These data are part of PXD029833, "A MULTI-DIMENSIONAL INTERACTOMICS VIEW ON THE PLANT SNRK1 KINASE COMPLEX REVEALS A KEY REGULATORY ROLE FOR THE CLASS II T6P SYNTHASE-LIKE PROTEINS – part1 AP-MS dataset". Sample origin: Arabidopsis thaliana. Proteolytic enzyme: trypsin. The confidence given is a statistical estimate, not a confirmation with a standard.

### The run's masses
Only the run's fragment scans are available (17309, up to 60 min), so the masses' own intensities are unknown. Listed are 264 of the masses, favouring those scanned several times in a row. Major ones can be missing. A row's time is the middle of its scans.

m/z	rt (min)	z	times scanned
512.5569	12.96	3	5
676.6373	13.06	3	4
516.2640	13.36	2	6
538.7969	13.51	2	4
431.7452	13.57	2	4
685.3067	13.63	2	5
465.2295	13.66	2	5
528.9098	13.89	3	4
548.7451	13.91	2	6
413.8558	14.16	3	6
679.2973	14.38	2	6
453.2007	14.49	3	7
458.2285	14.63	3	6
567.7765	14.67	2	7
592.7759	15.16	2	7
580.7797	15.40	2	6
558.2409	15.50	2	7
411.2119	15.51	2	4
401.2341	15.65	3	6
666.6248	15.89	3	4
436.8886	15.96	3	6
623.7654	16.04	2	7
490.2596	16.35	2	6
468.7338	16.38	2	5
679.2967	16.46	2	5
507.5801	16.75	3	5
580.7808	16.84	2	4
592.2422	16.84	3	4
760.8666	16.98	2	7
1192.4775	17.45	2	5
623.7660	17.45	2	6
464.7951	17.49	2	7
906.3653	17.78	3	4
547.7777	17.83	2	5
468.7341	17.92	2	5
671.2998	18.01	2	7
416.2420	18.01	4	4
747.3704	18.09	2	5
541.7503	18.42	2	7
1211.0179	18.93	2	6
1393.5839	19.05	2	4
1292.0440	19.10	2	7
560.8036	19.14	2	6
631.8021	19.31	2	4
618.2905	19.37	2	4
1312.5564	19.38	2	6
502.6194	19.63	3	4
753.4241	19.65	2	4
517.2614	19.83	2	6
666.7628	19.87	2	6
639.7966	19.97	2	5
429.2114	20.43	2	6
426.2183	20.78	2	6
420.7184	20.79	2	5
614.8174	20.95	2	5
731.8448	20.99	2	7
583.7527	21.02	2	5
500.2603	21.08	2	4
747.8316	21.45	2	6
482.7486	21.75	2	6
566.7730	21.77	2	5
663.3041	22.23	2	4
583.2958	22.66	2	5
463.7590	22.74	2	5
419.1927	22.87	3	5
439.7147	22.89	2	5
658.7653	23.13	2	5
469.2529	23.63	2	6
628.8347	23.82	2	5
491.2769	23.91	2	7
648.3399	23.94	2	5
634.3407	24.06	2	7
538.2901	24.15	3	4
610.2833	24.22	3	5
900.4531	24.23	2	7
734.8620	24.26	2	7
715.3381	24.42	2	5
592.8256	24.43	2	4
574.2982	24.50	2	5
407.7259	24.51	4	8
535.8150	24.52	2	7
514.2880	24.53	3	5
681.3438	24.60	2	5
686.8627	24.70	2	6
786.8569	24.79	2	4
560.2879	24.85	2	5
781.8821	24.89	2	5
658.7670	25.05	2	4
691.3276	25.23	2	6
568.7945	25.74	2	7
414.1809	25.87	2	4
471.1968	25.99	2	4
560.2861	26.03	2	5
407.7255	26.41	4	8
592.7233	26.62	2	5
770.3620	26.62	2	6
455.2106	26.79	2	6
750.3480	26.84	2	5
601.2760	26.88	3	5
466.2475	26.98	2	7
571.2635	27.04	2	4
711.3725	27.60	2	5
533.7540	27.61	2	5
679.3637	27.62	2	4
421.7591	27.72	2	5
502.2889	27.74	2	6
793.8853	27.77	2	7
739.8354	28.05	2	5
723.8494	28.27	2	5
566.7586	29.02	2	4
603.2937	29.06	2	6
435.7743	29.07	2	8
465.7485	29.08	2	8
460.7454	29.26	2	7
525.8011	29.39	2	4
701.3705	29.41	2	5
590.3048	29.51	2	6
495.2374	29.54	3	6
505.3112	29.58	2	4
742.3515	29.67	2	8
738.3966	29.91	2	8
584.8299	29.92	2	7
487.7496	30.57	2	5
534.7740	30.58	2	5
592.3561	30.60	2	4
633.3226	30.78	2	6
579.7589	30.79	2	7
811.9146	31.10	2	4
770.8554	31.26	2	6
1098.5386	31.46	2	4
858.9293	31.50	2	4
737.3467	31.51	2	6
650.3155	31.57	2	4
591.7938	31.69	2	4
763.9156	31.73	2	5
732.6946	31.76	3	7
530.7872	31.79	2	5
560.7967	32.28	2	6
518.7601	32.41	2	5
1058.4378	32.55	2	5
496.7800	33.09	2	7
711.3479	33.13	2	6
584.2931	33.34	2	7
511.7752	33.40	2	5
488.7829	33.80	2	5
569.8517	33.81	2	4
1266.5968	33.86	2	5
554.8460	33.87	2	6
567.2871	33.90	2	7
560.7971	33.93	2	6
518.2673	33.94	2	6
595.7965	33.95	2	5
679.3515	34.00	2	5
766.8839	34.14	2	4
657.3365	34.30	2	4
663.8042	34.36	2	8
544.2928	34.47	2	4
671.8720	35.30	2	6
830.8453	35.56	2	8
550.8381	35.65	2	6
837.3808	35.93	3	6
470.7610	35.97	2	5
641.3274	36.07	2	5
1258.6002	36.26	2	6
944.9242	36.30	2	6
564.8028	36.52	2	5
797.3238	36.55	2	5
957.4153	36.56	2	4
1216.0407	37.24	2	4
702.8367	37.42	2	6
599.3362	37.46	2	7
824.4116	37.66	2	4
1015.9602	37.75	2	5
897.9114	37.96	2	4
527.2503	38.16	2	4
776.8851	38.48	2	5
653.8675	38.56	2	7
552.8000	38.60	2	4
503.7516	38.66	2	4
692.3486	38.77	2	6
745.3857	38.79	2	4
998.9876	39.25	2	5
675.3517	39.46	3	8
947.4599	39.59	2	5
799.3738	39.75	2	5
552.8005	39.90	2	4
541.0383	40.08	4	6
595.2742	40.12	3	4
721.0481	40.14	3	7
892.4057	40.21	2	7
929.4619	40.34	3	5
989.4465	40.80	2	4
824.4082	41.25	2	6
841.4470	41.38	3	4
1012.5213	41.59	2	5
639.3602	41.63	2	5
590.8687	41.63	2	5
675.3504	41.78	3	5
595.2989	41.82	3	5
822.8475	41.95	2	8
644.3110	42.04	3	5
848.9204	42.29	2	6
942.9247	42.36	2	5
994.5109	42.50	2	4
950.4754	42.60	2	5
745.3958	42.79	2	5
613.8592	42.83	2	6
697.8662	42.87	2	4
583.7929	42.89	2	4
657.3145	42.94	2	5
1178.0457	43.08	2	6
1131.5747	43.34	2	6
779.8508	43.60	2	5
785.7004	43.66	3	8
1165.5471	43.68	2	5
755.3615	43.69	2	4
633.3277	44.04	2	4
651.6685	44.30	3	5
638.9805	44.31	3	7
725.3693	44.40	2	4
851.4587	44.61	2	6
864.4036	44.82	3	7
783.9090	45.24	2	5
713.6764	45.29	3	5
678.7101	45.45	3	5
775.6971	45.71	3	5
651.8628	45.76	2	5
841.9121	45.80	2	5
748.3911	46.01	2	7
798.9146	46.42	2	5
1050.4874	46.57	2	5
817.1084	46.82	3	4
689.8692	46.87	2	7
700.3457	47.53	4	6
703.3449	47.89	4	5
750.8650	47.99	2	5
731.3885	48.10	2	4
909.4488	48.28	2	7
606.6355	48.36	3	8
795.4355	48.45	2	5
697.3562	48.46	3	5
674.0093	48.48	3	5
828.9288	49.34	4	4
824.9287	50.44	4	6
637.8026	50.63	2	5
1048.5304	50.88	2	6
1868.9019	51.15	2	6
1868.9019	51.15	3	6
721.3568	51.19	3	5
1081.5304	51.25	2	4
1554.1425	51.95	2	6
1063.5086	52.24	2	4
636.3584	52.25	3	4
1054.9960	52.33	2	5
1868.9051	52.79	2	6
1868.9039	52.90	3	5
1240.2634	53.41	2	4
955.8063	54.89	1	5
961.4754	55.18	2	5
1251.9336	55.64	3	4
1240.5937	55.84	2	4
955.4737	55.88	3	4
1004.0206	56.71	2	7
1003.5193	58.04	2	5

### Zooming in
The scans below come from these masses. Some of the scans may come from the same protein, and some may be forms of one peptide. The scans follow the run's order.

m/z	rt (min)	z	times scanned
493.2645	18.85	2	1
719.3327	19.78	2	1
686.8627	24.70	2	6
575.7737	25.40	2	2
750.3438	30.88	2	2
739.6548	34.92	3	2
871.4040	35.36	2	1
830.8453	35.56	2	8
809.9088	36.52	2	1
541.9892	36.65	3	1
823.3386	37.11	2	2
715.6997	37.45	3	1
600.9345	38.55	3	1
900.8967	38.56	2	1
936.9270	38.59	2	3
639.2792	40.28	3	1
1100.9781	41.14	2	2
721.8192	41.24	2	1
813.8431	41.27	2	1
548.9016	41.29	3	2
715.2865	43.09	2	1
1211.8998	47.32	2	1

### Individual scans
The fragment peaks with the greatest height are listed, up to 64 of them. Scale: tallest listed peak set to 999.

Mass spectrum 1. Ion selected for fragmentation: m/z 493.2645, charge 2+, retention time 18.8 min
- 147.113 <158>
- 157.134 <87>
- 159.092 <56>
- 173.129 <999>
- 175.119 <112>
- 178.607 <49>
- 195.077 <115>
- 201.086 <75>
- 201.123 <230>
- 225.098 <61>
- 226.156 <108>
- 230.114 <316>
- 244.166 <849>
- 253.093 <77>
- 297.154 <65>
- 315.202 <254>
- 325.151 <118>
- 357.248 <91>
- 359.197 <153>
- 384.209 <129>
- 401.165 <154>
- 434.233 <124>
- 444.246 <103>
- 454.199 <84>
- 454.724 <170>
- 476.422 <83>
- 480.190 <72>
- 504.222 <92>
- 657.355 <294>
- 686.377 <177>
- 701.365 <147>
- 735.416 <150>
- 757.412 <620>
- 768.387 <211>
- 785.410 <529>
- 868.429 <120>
Best candidate: SLQNVEAPK
Est. probability: 90%
Fragment annotation: 147.113 [y1], 173.129 [a2], 201.086 [internal EA], 201.123 [b2], 226.156 [y2-H2O], 244.166 [y2], 315.202 [y3], 384.209 [y7-H2O 2+], 444.246 [y4], 657.355 [y6], 768.387 [y7-NH3], 785.410 [y7]

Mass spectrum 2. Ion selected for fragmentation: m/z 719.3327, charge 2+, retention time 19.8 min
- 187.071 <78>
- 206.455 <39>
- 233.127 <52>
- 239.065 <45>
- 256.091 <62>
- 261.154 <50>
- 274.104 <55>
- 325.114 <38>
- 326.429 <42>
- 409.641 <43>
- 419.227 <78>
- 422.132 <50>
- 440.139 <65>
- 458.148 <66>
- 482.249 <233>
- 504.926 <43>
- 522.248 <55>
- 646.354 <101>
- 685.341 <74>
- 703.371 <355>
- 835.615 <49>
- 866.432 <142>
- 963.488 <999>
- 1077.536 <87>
Best candidate: GESSNPYGGGLGTGGK
Est. probability: 99%
Fragment annotation: 187.071 [b2], 256.091 [b3-H2O], 261.154 [y3], 274.104 [b3], 419.227 [y5], 458.148 [b5-NH3], 482.249 [y11 2+], 646.354 [y8], 703.371 [y9], 866.432 [y10], 963.488 [y11], 1077.536 [y12]

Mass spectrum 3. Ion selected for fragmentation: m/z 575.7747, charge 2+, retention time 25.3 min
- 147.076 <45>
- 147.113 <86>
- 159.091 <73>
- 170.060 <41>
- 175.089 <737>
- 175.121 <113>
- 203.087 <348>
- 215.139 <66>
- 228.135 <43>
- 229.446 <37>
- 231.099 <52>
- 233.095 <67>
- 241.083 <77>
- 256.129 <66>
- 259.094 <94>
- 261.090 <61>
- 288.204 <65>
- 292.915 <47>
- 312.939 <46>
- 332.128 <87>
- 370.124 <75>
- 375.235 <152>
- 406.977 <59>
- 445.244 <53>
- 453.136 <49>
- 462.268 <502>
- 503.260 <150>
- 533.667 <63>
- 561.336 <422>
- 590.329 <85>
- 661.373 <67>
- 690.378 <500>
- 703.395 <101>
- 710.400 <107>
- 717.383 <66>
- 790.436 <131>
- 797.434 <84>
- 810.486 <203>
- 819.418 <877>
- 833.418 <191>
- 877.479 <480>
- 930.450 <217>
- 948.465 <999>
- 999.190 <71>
Best candidate: AMEEEVSSLR
Est. probability: 99%
Fragment annotation: 175.089 [a2], 175.121 [y1], 203.087 [b2], 231.099 [internal EE-CO], 233.095 [internal ME-CO], 241.083 [internal EE-H2O], 259.094 [internal EE], 261.090 [internal ME], 288.204 [y2], 332.128 [b3], 375.235 [y3], 445.244 [y4-NH3], 462.268 [y4], 561.336 [y5], 690.378 [y6], 819.418 [y7], 930.450 [y8-H2O], 948.465 [y8]

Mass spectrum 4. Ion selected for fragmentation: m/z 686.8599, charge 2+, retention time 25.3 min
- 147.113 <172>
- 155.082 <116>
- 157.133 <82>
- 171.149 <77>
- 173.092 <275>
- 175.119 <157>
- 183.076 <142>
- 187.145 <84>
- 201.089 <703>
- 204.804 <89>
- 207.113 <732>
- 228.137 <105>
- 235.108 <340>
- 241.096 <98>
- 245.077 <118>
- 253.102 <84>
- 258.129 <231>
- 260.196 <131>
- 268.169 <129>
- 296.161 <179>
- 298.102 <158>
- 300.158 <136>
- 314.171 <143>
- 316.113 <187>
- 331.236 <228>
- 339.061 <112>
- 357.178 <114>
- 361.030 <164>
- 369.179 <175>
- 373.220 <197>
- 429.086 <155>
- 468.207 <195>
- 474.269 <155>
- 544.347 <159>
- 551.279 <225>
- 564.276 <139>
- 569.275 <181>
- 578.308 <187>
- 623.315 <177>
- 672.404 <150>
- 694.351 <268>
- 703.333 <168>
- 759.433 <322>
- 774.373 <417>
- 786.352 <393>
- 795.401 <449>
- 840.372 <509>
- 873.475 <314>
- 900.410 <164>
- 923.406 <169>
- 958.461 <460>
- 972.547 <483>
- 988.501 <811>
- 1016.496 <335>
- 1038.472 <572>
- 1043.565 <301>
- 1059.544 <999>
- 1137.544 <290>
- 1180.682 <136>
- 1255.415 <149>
Best candidate: EAIADNSQAAAALK
Est. probability: 99%
Fragment annotation: 147.113 [y1], 173.092 [a2], 183.076 [b2-H2O], 201.089 [b2], 260.196 [y2], 296.161 [b3-H2O], 300.158 [internal IAD], 314.171 [b3], 331.236 [y3], 544.347 [y6], 578.308 [y12-NH3 2+], 672.404 [y7], 759.433 [y8], 873.475 [y9], 900.410 [b9], 988.501 [y10], 1059.544 [y11]

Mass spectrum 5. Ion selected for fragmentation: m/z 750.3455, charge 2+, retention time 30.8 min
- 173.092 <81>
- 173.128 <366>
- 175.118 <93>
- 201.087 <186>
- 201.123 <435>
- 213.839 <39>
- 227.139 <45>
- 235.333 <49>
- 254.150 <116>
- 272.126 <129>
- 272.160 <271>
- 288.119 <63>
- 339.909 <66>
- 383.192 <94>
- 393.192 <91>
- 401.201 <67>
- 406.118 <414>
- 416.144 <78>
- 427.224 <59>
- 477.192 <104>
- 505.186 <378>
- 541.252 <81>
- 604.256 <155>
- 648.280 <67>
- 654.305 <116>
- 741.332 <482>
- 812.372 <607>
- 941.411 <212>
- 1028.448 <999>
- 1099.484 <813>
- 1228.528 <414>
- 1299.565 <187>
Best candidate: SLAEASEASNFSMR
Est. probability: 99%
Fragment annotation: 173.092 [internal AE-CO], 173.128 [a2], 175.118 [y1], 201.087 [internal AE], 201.123 [b2], 254.150 [b3-H2O], 272.126 [internal AEA], 272.160 [b3], 288.119 [internal EAS], 383.192 [b4-H2O], 393.192 [y3], 401.201 [b4], 654.305 [y5], 741.332 [y6], 812.372 [y7], 941.411 [y8], 1028.448 [y9], 1099.484 [y10], 1228.528 [y11], 1299.565 [y12]

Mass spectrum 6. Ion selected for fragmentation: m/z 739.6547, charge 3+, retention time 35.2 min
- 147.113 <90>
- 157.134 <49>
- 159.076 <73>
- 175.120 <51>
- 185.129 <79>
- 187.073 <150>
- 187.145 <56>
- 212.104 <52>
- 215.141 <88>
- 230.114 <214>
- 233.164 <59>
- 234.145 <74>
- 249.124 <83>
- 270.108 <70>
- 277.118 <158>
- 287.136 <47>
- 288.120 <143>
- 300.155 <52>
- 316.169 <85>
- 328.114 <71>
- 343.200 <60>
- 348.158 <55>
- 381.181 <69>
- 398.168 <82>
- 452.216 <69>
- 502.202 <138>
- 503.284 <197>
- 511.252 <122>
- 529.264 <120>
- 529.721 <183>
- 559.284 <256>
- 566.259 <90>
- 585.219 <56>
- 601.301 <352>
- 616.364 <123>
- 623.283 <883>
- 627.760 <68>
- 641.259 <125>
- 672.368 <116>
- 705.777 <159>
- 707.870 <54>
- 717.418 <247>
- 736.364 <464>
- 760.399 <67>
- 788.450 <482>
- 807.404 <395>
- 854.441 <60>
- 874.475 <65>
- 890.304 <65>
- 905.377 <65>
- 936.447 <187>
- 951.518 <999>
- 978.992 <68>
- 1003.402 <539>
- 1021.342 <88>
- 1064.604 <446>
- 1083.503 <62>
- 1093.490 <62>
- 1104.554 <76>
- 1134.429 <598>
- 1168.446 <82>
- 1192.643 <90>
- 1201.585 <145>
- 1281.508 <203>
Best candidate: IGDDRSDEDMFEAIGNAM(ox)SK
Est. probability: 99%
Fragment annotation: 147.113 [y1], 234.145 [y2], 348.158 [internal FEA], 381.181 [y3], 452.216 [y4], 502.202 [b9 2+], 559.284 [y6-CH4SO], 566.259 [y5], 623.283 [y6], 641.259 [b11 2+], 672.368 [y7-CH4SO], 705.777 [b12 2+], 736.364 [y7], 807.404 [y8], 936.447 [y9], 1003.402 [b9], 1083.503 [y10], 1134.429 [b10], 1281.508 [b11]

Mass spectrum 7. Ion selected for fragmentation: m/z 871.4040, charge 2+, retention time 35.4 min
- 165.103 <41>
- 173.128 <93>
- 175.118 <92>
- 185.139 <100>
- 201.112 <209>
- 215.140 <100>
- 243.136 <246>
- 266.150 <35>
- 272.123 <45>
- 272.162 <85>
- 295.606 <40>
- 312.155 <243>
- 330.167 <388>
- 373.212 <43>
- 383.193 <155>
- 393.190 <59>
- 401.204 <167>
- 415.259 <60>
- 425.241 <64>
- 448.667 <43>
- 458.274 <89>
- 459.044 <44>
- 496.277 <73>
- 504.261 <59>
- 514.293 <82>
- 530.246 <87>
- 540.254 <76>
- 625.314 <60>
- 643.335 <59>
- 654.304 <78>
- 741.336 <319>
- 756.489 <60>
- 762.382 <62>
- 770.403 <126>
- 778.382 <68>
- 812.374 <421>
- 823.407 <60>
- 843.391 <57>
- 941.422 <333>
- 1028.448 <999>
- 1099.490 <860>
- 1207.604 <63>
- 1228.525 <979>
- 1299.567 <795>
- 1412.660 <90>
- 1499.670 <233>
Against scan 5, the neutral mass is about 242.12 Da heavier. Recurring here: scan 5's y5, y6, y7, y8, y9, y10, y11 and y12.
Best candidate: LESLAEASEASNFSMR
Est. probability: 99%
Fragment annotation: 175.118 [y1], 215.140 [a2], 243.136 [b2], 272.123 [internal AEA], 272.162 [internal SLA], 312.155 [b3-H2O], 330.167 [b3], 393.190 [y3], 401.204 [internal ESLA], 425.241 [b4-H2O], 496.277 [b5-H2O], 514.293 [b5], 540.254 [y4], 625.314 [b6-H2O], 643.335 [b6], 654.304 [y5], 741.336 [y6], 812.374 [y7], 941.422 [y8], 1028.448 [y9], 1099.490 [y10], 1228.525 [y11], 1299.567 [y12], 1412.660 [y13], 1499.670 [y14]

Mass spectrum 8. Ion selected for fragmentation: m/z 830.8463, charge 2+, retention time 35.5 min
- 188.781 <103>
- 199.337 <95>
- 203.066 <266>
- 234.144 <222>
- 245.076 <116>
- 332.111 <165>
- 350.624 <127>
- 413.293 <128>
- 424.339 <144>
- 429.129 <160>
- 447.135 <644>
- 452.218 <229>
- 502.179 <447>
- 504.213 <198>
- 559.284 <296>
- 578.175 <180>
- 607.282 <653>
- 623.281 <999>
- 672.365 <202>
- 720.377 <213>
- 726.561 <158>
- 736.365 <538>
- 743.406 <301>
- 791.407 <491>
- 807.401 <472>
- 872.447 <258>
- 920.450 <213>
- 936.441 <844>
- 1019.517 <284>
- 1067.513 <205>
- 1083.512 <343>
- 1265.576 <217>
Against scan 6, the neutral mass is about 556.26 Da lighter. Shared peaks include that scan's y2, y4, y6, y7, y8, y9 and y10. Shifted by that mass: scan 6's b9 to 447.135 (b4 here), b10 to 578.175 (b5 here).
Best candidate: SDEDMFEAIGNAM(ox)SK
Est. probability: 99%
Fragment annotation: 203.066 [b2], 234.144 [y2], 245.076 [internal DE], 332.111 [b3], 429.129 [b4-H2O], 447.135 [b4], 452.218 [y4], 559.284 [y6-CH4SO], 578.175 [b5], 623.281 [y6], 672.365 [y7-CH4SO], 736.365 [y7], 743.406 [y8-CH4SO], 807.401 [y8], 872.447 [y9-CH4SO], 936.441 [y9], 1019.517 [y10-CH4SO], 1083.512 [y10], 1265.576 [y12-CH4SO]

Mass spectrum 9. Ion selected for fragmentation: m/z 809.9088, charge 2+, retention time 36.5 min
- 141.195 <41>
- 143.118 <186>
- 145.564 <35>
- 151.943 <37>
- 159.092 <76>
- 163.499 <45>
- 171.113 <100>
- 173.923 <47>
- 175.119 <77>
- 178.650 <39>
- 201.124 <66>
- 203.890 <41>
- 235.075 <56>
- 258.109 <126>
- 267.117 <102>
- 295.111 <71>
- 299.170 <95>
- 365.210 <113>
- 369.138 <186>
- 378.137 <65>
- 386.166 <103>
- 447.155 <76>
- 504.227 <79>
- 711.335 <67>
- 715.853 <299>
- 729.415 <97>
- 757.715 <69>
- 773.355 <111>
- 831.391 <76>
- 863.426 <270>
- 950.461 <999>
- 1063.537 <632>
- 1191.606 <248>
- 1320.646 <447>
Best candidate: AVQEQLSSEMEVLR
Est. probability: 99%
Fragment annotation: 143.118 [a2], 171.113 [b2], 175.119 [y1], 201.124 [internal LS], 258.109 [internal QE], 299.170 [b3], 386.166 [internal QEQ], 715.853 [y12-H2O 2+], 863.426 [y7], 950.461 [y8], 1063.537 [y9], 1191.606 [y10], 1320.646 [y11]

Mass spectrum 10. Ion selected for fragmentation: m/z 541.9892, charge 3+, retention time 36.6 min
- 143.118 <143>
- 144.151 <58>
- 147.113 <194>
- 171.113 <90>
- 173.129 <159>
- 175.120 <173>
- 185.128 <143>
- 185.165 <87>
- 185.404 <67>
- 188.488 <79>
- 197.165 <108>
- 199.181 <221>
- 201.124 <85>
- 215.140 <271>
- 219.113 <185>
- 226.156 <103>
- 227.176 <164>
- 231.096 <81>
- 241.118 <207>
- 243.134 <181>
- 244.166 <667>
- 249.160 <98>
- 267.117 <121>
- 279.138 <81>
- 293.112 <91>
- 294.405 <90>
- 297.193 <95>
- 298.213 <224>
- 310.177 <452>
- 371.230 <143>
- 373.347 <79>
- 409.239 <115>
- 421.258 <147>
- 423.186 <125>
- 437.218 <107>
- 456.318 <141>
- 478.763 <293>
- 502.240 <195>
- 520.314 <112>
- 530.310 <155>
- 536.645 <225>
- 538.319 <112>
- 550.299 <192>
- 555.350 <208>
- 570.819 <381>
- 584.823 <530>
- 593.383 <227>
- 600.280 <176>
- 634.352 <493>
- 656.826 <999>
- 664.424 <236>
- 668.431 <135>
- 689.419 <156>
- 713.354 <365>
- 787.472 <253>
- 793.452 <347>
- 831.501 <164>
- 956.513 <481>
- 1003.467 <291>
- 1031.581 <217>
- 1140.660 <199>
Best candidate: KEILALYEAHVLPK
Est. probability: 99%
Fragment annotation: 147.113 [y1], 185.128 [internal LA], 199.181 [internal IL-CO], 215.140 [internal EI-CO], 226.156 [y2-H2O], 227.176 [internal IL], 241.118 [b2-NH3], 243.134 [internal EI], 244.166 [y2], 293.112 [internal YE], 297.193 [y5 2+], 298.213 [internal ILA], 371.230 [b3], 421.258 [internal AHVL], 437.218 [internal EAHV], 456.318 [y4], 478.763 [y8 2+], 538.319 [b5-NH3], 555.350 [b5], 570.819 [y10 2+], 584.823 [b10 2+], 593.383 [y5], 634.352 [b11 2+], 664.424 [y6], 668.431 [b6], 793.452 [y7], 831.501 [b7], 956.513 [y8], 1031.581 [b9], 1140.660 [y10]

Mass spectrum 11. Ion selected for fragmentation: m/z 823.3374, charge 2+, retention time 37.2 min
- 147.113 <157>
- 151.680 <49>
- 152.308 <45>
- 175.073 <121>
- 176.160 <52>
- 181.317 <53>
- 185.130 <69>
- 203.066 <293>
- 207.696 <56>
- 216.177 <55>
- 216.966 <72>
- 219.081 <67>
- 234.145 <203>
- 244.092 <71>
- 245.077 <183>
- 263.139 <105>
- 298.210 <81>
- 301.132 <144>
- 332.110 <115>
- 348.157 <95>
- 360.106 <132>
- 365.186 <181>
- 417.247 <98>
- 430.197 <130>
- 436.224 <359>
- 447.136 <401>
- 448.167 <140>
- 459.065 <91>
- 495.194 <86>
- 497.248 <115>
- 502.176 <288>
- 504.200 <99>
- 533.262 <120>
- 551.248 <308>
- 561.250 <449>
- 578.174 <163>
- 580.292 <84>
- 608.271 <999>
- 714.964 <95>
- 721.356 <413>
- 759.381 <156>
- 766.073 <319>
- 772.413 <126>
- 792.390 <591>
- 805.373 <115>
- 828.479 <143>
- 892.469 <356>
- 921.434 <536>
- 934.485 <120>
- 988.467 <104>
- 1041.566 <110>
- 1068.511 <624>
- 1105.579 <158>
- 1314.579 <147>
Relative to scan 8, this peptide measures about 15.02 Da lighter. The peaks in common include scan 8's b2, b3, b4, b5 and y2. Moved by the same mass: scan 8's y6 to 608.271, y7 to 721.356, y8 to 792.390, y9 to 921.434, y10 to 1068.511.
Best candidate: SDEDMFEAIGN(deam)AMSK
Est. probability: 99%
Fragment annotation: 147.113 [y1], 175.073 [a2], 185.130 [internal AI], 203.066 [b2], 219.081 [internal MS], 234.145 [y2], 244.092 [internal GN(deam)A], 245.077 [internal DE], 332.110 [b3], 348.157 [y3-NH3], 360.106 [internal DED], 365.186 [y3], 436.224 [y4], 447.136 [b4], 551.248 [y5], 578.174 [b5], 608.271 [y6], 721.356 [y7], 792.390 [y8], 921.434 [y9], 1068.511 [y10], 1314.579 [y12]

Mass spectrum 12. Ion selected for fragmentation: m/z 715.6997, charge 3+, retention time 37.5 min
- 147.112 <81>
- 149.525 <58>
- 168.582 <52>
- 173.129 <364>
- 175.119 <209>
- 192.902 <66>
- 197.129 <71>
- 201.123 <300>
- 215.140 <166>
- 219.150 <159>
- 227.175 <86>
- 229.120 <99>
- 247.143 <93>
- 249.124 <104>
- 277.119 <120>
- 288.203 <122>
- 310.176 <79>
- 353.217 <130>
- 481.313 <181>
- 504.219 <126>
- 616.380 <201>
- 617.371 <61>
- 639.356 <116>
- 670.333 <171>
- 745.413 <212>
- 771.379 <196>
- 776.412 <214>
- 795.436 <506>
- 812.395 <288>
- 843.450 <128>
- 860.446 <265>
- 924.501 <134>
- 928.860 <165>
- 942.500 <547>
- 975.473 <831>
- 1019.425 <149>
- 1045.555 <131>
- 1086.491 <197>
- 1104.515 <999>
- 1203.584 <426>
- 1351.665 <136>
Best candidate: EGGAKPVGVFVEDDENTILR
Est. probability: 99%
Fragment annotation: 175.119 [y1], 197.129 [internal PV], 201.123 [internal VE-CO], 215.140 [internal TI], 219.150 [internal VF-CO], 227.175 [internal IL], 229.120 [internal VE], 247.143 [internal VF], 288.203 [y2], 353.217 [internal PVGV], 616.380 [y5], 745.413 [y6], 795.436 [b9], 860.446 [y7], 924.501 [b10-H2O], 942.500 [b10], 975.473 [y8], 1086.491 [y9-H2O], 1104.515 [y9], 1203.584 [y10]

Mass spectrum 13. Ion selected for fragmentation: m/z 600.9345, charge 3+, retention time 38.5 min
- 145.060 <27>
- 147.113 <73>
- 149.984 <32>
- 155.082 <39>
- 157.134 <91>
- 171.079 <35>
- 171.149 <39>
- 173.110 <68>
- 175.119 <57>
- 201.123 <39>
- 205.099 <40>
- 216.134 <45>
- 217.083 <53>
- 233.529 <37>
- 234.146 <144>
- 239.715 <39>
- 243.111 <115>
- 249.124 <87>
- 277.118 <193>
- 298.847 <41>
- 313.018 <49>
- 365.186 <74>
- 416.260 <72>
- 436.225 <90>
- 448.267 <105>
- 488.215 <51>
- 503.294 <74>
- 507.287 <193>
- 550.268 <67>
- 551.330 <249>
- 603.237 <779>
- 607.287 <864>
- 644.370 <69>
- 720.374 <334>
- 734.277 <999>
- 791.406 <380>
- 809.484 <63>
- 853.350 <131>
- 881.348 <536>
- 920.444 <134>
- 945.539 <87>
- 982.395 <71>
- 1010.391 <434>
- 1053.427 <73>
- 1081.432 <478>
Compared with scan 11, the neutral mass is about 155.12 Da heavier. The peaks in common include scan 11's y1, y2, y3 and y4.
Best candidate: RSDEDMFEAIGNAMSK
Est. probability: 99%
Fragment annotation: 147.113 [y1], 216.134 [y2-H2O], 234.146 [y2], 243.111 [internal GNA], 249.124 [internal FE-CO], 277.118 [internal FE], 365.186 [y3], 436.225 [y4], 488.215 [b4], 550.268 [y5], 603.237 [b5], 607.287 [y6], 720.374 [y7], 734.277 [b6], 791.406 [y8], 853.350 [a7], 881.348 [b7], 920.444 [y9], 982.395 [a8], 1010.391 [b8], 1053.427 [a9], 1081.432 [b9]

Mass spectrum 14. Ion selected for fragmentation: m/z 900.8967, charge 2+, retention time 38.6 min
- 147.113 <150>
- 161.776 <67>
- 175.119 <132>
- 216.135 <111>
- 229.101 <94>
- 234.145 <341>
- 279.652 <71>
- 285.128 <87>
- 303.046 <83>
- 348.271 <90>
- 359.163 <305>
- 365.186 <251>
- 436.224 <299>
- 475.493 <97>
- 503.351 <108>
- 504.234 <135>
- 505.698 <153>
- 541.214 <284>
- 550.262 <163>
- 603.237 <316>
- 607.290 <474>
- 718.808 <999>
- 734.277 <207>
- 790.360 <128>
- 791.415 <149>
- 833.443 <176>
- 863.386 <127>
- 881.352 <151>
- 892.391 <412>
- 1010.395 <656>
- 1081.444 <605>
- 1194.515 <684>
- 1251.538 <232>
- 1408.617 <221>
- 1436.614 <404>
The same neutral mass as scan 13, in a different charge state and at about the same time. Recurring here: that scan's b9, y1, y2, y3, y4, y5, y6 and y8.
Best candidate: RSDEDMFEAIGNAMSK
Est. probability: 99%
Fragment annotation: 147.113 [y1], 216.135 [y2-H2O], 234.145 [y2], 359.163 [b3], 365.186 [y3], 436.224 [y4], 505.698 [b8 2+], 541.214 [b9 2+], 550.262 [y5], 603.237 [b5], 607.290 [y6], 718.808 [b13 2+], 734.277 [b6], 791.415 [y8], 881.352 [b7], 892.391 [prec-NH3 2+], 1010.395 [b8], 1081.444 [b9], 1194.515 [b10], 1251.538 [b11], 1408.617 [a13], 1436.614 [b13]

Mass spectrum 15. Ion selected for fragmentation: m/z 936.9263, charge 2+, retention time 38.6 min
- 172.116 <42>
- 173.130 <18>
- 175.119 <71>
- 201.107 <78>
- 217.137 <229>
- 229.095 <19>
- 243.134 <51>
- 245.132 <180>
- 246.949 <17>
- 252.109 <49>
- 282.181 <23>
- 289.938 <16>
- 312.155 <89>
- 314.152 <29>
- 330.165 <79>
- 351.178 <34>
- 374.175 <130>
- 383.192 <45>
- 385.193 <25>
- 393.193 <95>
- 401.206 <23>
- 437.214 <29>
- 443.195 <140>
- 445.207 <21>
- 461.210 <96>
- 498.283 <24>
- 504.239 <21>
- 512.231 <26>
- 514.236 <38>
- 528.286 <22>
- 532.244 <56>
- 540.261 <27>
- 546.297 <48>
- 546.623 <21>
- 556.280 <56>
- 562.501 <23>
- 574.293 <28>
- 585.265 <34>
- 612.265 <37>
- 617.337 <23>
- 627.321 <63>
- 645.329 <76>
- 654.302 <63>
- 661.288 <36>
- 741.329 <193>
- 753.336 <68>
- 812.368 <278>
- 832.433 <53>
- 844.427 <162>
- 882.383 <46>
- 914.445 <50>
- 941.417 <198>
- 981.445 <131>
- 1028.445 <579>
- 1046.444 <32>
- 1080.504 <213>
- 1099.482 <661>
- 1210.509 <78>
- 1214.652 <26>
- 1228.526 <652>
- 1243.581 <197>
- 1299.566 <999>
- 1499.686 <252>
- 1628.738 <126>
Compared with scan 7, the neutral mass is about 131.04 Da heavier. Shared peaks include scan 7's y6, y7, y8, y9, y10, y11, y12 and y14. Moved by the same mass: that scan's b2 to 374.175 (b3 here), b3 to 461.210 (b4 here), b5 to 645.329 (b6 here).
Best candidate: MLESLAEASEASNFSMR
Est. probability: 99%
Fragment annotation: 175.119 [y1], 217.137 [a2], 243.134 [internal LE], 245.132 [b2], 312.155 [internal LES-H2O], 330.165 [internal LES], 374.175 [b3], 393.193 [y3], 401.206 [internal ESLA], 443.195 [b4-H2O], 461.210 [b4], 540.261 [y4], 546.297 [a5], 556.280 [b5-H2O], 574.293 [b5], 617.337 [a6], 627.321 [b6-H2O], 645.329 [b6], 654.302 [y5], 741.329 [y6], 812.368 [y7], 941.417 [y8], 1028.445 [y9], 1099.482 [y10], 1210.509 [y11-H2O], 1228.526 [y11], 1299.566 [y12], 1499.686 [y14], 1628.738 [y15]

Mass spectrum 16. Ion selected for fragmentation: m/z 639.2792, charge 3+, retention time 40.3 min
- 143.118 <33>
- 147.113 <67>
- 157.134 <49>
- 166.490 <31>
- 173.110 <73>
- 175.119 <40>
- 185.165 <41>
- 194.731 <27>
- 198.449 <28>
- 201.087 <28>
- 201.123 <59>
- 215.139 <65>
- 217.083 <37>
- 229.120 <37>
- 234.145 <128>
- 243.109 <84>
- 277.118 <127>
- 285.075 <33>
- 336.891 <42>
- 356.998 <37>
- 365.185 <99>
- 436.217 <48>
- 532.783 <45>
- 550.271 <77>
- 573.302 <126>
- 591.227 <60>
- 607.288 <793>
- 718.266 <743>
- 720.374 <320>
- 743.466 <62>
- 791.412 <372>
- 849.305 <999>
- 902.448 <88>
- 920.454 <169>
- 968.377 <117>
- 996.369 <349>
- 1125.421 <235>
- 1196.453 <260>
Relative to scan 13, the neutral mass is about 115.03 Da heavier. The peaks in common include that scan's y2, y3, y4, y5, y6, y7, y8 and y9. Shifted by that mass: scan 13's b5 to 718.266 (b6 here), b6 to 849.305 (b7 here), b7 to 996.369 (b8 here), b8 to 1125.421 (b9 here), b9 to 1196.453 (b10 here).
Best candidate: DRSDEDMFEAIGNAMSK
Est. probability: 99%
Fragment annotation: 147.113 [y1], 201.087 [internal EA], 234.145 [y2], 243.109 [internal GNA], 277.118 [internal FE], 365.185 [y3], 436.217 [y4], 550.271 [y5], 607.288 [y6], 718.266 [b6], 720.374 [y7], 791.412 [y8], 849.305 [b7], 902.448 [y9-H2O], 920.454 [y9], 968.377 [a8], 996.369 [b8], 1125.421 [b9], 1196.453 [b10]

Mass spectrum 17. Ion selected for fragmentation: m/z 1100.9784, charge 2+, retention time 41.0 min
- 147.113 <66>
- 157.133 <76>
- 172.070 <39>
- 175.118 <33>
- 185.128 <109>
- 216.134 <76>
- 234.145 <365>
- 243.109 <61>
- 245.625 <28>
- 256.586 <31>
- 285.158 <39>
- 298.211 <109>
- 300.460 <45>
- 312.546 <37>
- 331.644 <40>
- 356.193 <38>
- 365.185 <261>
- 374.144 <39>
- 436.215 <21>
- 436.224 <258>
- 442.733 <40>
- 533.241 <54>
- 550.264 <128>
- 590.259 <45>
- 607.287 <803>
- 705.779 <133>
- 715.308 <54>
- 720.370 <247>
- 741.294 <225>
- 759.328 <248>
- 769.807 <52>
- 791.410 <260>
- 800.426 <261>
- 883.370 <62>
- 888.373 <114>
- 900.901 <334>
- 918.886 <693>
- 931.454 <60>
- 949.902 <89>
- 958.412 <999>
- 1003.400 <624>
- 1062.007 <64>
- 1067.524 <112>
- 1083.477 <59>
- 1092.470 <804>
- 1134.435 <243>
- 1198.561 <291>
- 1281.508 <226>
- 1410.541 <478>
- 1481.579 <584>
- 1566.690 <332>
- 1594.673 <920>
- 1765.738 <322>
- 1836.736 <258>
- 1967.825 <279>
Against scan 6, this peptide measures about 16.00 Da lighter. Shared peaks include that scan's b9, b10, b11, b12 2+, y1 and y2. Moved by the same mass: scan 6's y3 to 365.185, y4 to 436.224, y5 to 550.264, y6 to 607.287, y7 to 720.370.
Best candidate: IGDDRSDEDMFEAIGNAMSK
Est. probability: 99%
Fragment annotation: 147.113 [y1], 157.133 [internal AI-CO], 185.128 [internal AI], 216.134 [y2-H2O], 234.145 [y2], 243.109 [internal GNA], 285.158 [internal IGN], 356.193 [internal AIGN], 365.185 [y3], 436.224 [y4], 533.241 [y5-NH3], 550.264 [y5], 590.259 [y6-NH3], 607.287 [y6], 705.779 [b12 2+], 720.370 [y7], 741.294 [b13 2+], 759.328 [b7], 791.410 [y8], 883.370 [b16 2+], 888.373 [b8], 900.901 [y16 2+], 918.886 [b17 2+], 949.902 [y17-NH3 2+], 958.412 [y17 2+], 1003.400 [b9], 1067.524 [y10], 1092.470 [prec-NH3 2+], 1134.435 [b10], 1198.561 [y11], 1281.508 [b11], 1410.541 [b12], 1481.579 [b13], 1594.673 [b14], 1765.738 [b16], 1967.825 [b18]

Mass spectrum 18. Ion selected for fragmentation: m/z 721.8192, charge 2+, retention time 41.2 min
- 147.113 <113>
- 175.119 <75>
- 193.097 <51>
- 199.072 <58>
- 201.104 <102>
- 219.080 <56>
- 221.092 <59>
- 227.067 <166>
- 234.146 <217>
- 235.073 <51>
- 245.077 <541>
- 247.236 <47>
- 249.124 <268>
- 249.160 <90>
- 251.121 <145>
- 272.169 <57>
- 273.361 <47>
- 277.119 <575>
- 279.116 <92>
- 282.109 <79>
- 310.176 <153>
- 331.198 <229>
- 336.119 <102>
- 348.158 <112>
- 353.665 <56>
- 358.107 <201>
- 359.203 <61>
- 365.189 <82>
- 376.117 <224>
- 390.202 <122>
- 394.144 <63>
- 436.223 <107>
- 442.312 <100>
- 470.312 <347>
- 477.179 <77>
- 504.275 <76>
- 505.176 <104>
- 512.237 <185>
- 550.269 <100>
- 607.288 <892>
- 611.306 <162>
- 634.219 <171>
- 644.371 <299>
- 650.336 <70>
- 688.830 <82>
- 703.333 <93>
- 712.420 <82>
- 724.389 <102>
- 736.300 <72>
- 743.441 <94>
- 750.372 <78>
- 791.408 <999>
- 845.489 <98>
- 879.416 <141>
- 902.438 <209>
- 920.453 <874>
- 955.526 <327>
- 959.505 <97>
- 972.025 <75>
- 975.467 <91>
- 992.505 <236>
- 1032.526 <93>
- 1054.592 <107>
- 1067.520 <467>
Relative to scan 14, this peptide measures about 358.15 Da lighter. Shared peaks include scan 14's y1, y2, y3, y4, y5, y6 and y8. Moved by the same mass: scan 14's b5 to 245.077 (b2 here), b6 to 376.117 (b3 here).
Best candidate: EDMFEAIGNAMSK
Est. probability: 99%
Fragment annotation: 147.113 [y1], 219.080 [internal MS], 227.067 [b2-H2O], 234.146 [y2], 245.077 [b2], 249.124 [internal FE-CO], 251.121 [internal MF-CO], 277.119 [internal FE], 279.116 [internal MF], 348.158 [y3-NH3], 358.107 [b3-H2O], 365.189 [y3], 376.117 [b3], 394.144 [internal DMF], 436.223 [y4], 505.176 [b4-H2O], 550.269 [y5], 607.288 [y6], 634.219 [b5-H2O], 791.408 [y8], 902.438 [y9-H2O], 920.453 [y9], 1067.520 [y10]

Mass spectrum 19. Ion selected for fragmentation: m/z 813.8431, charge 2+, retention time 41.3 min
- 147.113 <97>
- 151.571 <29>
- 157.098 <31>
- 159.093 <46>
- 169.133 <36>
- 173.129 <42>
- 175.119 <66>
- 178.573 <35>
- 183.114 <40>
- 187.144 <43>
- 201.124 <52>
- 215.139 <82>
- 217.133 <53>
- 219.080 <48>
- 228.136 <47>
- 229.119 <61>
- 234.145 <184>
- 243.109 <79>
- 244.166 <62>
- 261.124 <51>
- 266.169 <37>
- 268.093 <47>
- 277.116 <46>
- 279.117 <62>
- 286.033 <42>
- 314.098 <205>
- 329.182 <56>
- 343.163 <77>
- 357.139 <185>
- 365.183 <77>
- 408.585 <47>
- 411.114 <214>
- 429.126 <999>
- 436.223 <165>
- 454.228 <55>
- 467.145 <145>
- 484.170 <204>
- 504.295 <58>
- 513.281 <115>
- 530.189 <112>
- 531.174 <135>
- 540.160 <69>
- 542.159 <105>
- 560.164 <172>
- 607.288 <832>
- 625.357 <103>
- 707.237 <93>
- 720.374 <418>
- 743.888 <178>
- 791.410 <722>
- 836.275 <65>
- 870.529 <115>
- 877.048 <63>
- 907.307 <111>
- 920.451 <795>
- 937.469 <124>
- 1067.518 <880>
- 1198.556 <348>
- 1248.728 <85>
Best candidate: SD(-h2o)EDMFEAIGNAMSK
Est. probability: 45%
Runners-up: S(-h2o)DEDMFEAIGNAMSK (prob. 20%); SDE(-h2o)DMFEAIGNAMSK (prob. 15%); SDED(-h2o)MFEAIGNAMSK (prob. 10%)
Same sequence; the site is what is uncertain.
Fragment annotation (best match): 147.113 [y1], 219.080 [internal MS], 234.145 [y2], 243.109 [internal GNA], 277.116 [internal FE], 279.117 [internal MF], 314.098 [b3], 365.183 [y3], 411.114 [b4-H2O], 429.126 [b4], 436.223 [y4], 542.159 [b5-H2O], 560.164 [b5], 607.288 [y6], 707.237 [b6], 720.374 [y7], 791.410 [y8], 836.275 [b7], 907.307 [b8], 920.451 [y9], 1067.518 [y10], 1198.556 [y11]

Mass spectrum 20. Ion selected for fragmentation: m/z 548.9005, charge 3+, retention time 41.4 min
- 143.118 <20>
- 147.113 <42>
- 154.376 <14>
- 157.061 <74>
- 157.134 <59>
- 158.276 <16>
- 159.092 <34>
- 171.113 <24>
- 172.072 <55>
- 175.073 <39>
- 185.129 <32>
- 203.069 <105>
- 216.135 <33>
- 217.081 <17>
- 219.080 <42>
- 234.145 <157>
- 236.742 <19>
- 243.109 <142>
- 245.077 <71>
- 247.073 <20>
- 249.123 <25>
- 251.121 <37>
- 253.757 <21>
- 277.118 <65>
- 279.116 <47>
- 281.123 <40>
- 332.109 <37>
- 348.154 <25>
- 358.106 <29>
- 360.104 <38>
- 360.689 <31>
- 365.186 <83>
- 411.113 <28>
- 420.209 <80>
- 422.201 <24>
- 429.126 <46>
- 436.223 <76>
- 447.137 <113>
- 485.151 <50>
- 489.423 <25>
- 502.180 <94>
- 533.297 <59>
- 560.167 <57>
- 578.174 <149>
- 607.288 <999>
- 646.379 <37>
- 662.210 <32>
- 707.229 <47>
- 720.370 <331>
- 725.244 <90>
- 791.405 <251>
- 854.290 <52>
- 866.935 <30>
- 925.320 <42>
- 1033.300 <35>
Against scan 11, this peptide measures about 0.98 Da lighter. Shared peaks include that scan's b2, b3, b4, b5, y1, y2, y3 and y4. Shifted by that mass: that scan's y6 to 607.288, y7 to 720.370, y8 to 791.405.
Best candidate: SDEDMFEAIGNAMSK
Est. probability: 99%
Fragment annotation: 143.118 [internal IG-CO], 147.113 [y1], 157.134 [internal AI-CO], 171.113 [internal IG], 172.072 [internal GN], 175.073 [a2], 185.129 [internal AI], 203.069 [b2], 216.135 [y2-H2O], 217.081 [internal DE-CO], 219.080 [internal MS], 234.145 [y2], 243.109 [internal GNA], 245.077 [internal DE], 247.073 [internal DM], 249.123 [internal FE-CO], 251.121 [internal MF-CO], 277.118 [internal FE], 279.116 [internal MF], 332.109 [b3], 348.154 [y3-NH3], 360.104 [internal DED], 360.689 [y7 2+], 365.186 [y3], 429.126 [b4-H2O], 436.223 [y4], 447.137 [b4], 560.167 [b5-H2O], 578.174 [b5], 607.288 [y6], 707.229 [b6-H2O], 720.370 [y7], 725.244 [b6], 791.405 [y8], 854.290 [b7], 925.320 [b8]

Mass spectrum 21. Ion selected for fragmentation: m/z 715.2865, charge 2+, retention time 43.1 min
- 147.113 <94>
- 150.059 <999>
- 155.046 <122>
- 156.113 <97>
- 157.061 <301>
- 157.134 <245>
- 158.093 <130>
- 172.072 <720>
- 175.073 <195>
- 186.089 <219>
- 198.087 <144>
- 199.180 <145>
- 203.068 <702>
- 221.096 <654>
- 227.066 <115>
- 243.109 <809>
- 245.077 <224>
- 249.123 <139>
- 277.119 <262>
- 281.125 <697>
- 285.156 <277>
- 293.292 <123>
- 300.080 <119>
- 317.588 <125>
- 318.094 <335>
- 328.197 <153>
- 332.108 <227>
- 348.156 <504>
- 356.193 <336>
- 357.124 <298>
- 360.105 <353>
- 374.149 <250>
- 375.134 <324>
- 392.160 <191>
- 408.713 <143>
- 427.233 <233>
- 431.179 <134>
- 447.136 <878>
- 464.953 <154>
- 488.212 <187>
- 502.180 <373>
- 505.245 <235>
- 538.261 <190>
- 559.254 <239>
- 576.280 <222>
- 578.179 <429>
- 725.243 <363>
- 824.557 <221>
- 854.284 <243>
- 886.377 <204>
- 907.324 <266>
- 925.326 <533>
Relative to scan 20, the neutral mass is about 215.12 Da lighter. Recurring here: scan 20's b2, b3, b4, b5, b6, b7 and b8. Moved by the same mass: scan 20's y4 to 221.096 (y2 here), y6 to 392.160 (y4 here), y7 to 505.245 (y5 here), y8 to 576.280 (y6 here).
Best candidate: SDEDMFEAIGNAM
Est. probability: 99%
Fragment annotation: 150.059 [y1], 158.093 [internal NA-CO], 172.072 [internal GN], 175.073 [a2], 186.089 [internal NA], 203.068 [b2], 221.096 [y2], 227.066 [internal DE-H2O], 243.109 [internal GNA], 245.077 [internal DE], 249.123 [internal FE-CO], 277.119 [internal FE], 285.156 [internal IGN], 332.108 [b3], 348.156 [internal FEA], 356.193 [internal AIGN], 360.105 [internal DED], 374.149 [y4-H2O], 375.134 [y4-NH3], 392.160 [y4], 447.136 [b4], 488.212 [y5-NH3], 505.245 [y5], 559.254 [y6-NH3], 576.280 [y6], 578.179 [b5], 725.243 [b6], 854.284 [b7], 907.324 [b8-H2O], 925.326 [b8]

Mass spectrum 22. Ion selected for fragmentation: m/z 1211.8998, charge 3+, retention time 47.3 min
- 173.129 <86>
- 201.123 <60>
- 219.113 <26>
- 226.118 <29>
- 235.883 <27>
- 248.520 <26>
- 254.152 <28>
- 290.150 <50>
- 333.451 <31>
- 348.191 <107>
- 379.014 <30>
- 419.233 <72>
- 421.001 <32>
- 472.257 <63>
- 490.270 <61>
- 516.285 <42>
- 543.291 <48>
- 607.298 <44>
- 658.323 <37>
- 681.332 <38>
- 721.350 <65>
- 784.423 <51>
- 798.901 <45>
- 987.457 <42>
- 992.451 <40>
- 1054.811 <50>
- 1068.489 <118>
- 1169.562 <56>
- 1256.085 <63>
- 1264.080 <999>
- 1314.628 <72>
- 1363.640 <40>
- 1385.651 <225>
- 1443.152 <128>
Best candidate: TVFAAADADGSVPFFWGTDAEGHLVFSDNTEMVK with an M+2 precursor
Est. probability: 90%
Fragment annotation: 173.129 [a2], 201.123 [b2], 219.113 [internal FA], 290.150 [internal FAA], 348.191 [b3], 419.233 [b4], 472.257 [b5-H2O], 490.270 [b5], 543.291 [b6-H2O], 658.323 [b7-H2O], 721.350 [y6], 1068.489 [y19 2+], 1169.562 [y10], 1264.080 [y22 2+], 1385.651 [y25 2+], 1443.152 [y26 2+]

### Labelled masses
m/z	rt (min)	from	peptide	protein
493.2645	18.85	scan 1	SLQNVEAPK	NUP1
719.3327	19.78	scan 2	GESSNPYGGGLGTGGK	NUP1
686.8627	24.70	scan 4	EAIADNSQAAAALK	NUG2
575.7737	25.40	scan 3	AMEEEVSSLR	Mutator-like transposase (A0MEZ6)
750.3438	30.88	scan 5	SLAEASEASNFSMR	TPS7
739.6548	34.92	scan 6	IGDDRSDEDMFEAIGNAM(ox)SK	TPS7
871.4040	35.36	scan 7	LESLAEASEASNFSMR	TPS7
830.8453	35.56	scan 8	SDEDMFEAIGNAM(ox)SK	TPS7
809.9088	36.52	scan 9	AVQEQLSSEMEVLR	GBPL3
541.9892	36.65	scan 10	KEILALYEAHVLPK	GBPL3
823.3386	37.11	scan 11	SDEDMFEAIGN(deam)AMSK	TPS7
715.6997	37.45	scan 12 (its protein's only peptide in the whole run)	EGGAKPVGVFVEDDENTILR	PAI3 (or a close relative) (rests on one peptide)
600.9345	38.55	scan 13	RSDEDMFEAIGNAMSK	TPS7
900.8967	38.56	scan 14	RSDEDMFEAIGNAMSK	TPS7
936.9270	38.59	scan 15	MLESLAEASEASNFSMR	TPS7
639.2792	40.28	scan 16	DRSDEDMFEAIGNAMSK	TPS7
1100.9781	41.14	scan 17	IGDDRSDEDMFEAIGNAMSK	TPS7
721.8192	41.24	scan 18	EDMFEAIGNAMSK	TPS7
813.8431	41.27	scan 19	SD(-h2o)EDMFEAIGNAMSK (site uncertain)	TPS7
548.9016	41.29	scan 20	SDEDMFEAIGNAMSK	TPS7
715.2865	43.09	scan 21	SDEDMFEAIGNAM	TPS7
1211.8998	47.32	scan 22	TVFAAADADGSVPFFWGTDAEGHLVFSDNTEMVK with an M+2 precursor	DUF3700 domain-containing protein (A0A178U6D3)

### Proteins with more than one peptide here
- Scans 1 and 2: 2 peptides of Nuclear pore complex protein NUP1 (NUP1, Q9CAF4). These scans cover residues 7-22 and 457-465 of its 1309 residues.
- Scans 5, 6, 7, 8, 11, 13, 14, 15, 16, 17, 18, 19, 20 and 21: 9 peptides of Probable alpha,alpha-trehalose-phosphate synthase [UDP-forming] 7 (TPS7, Q9LMI0). These scans cover residues 776-795 and 829-845 of its 851 residues.
- Scans 9 and 10: 2 peptides of Guanylate-binding family protein (GBPL3, F4KG14). These scans cover residues 609-622 and 1051-1064 of its 1082 residues.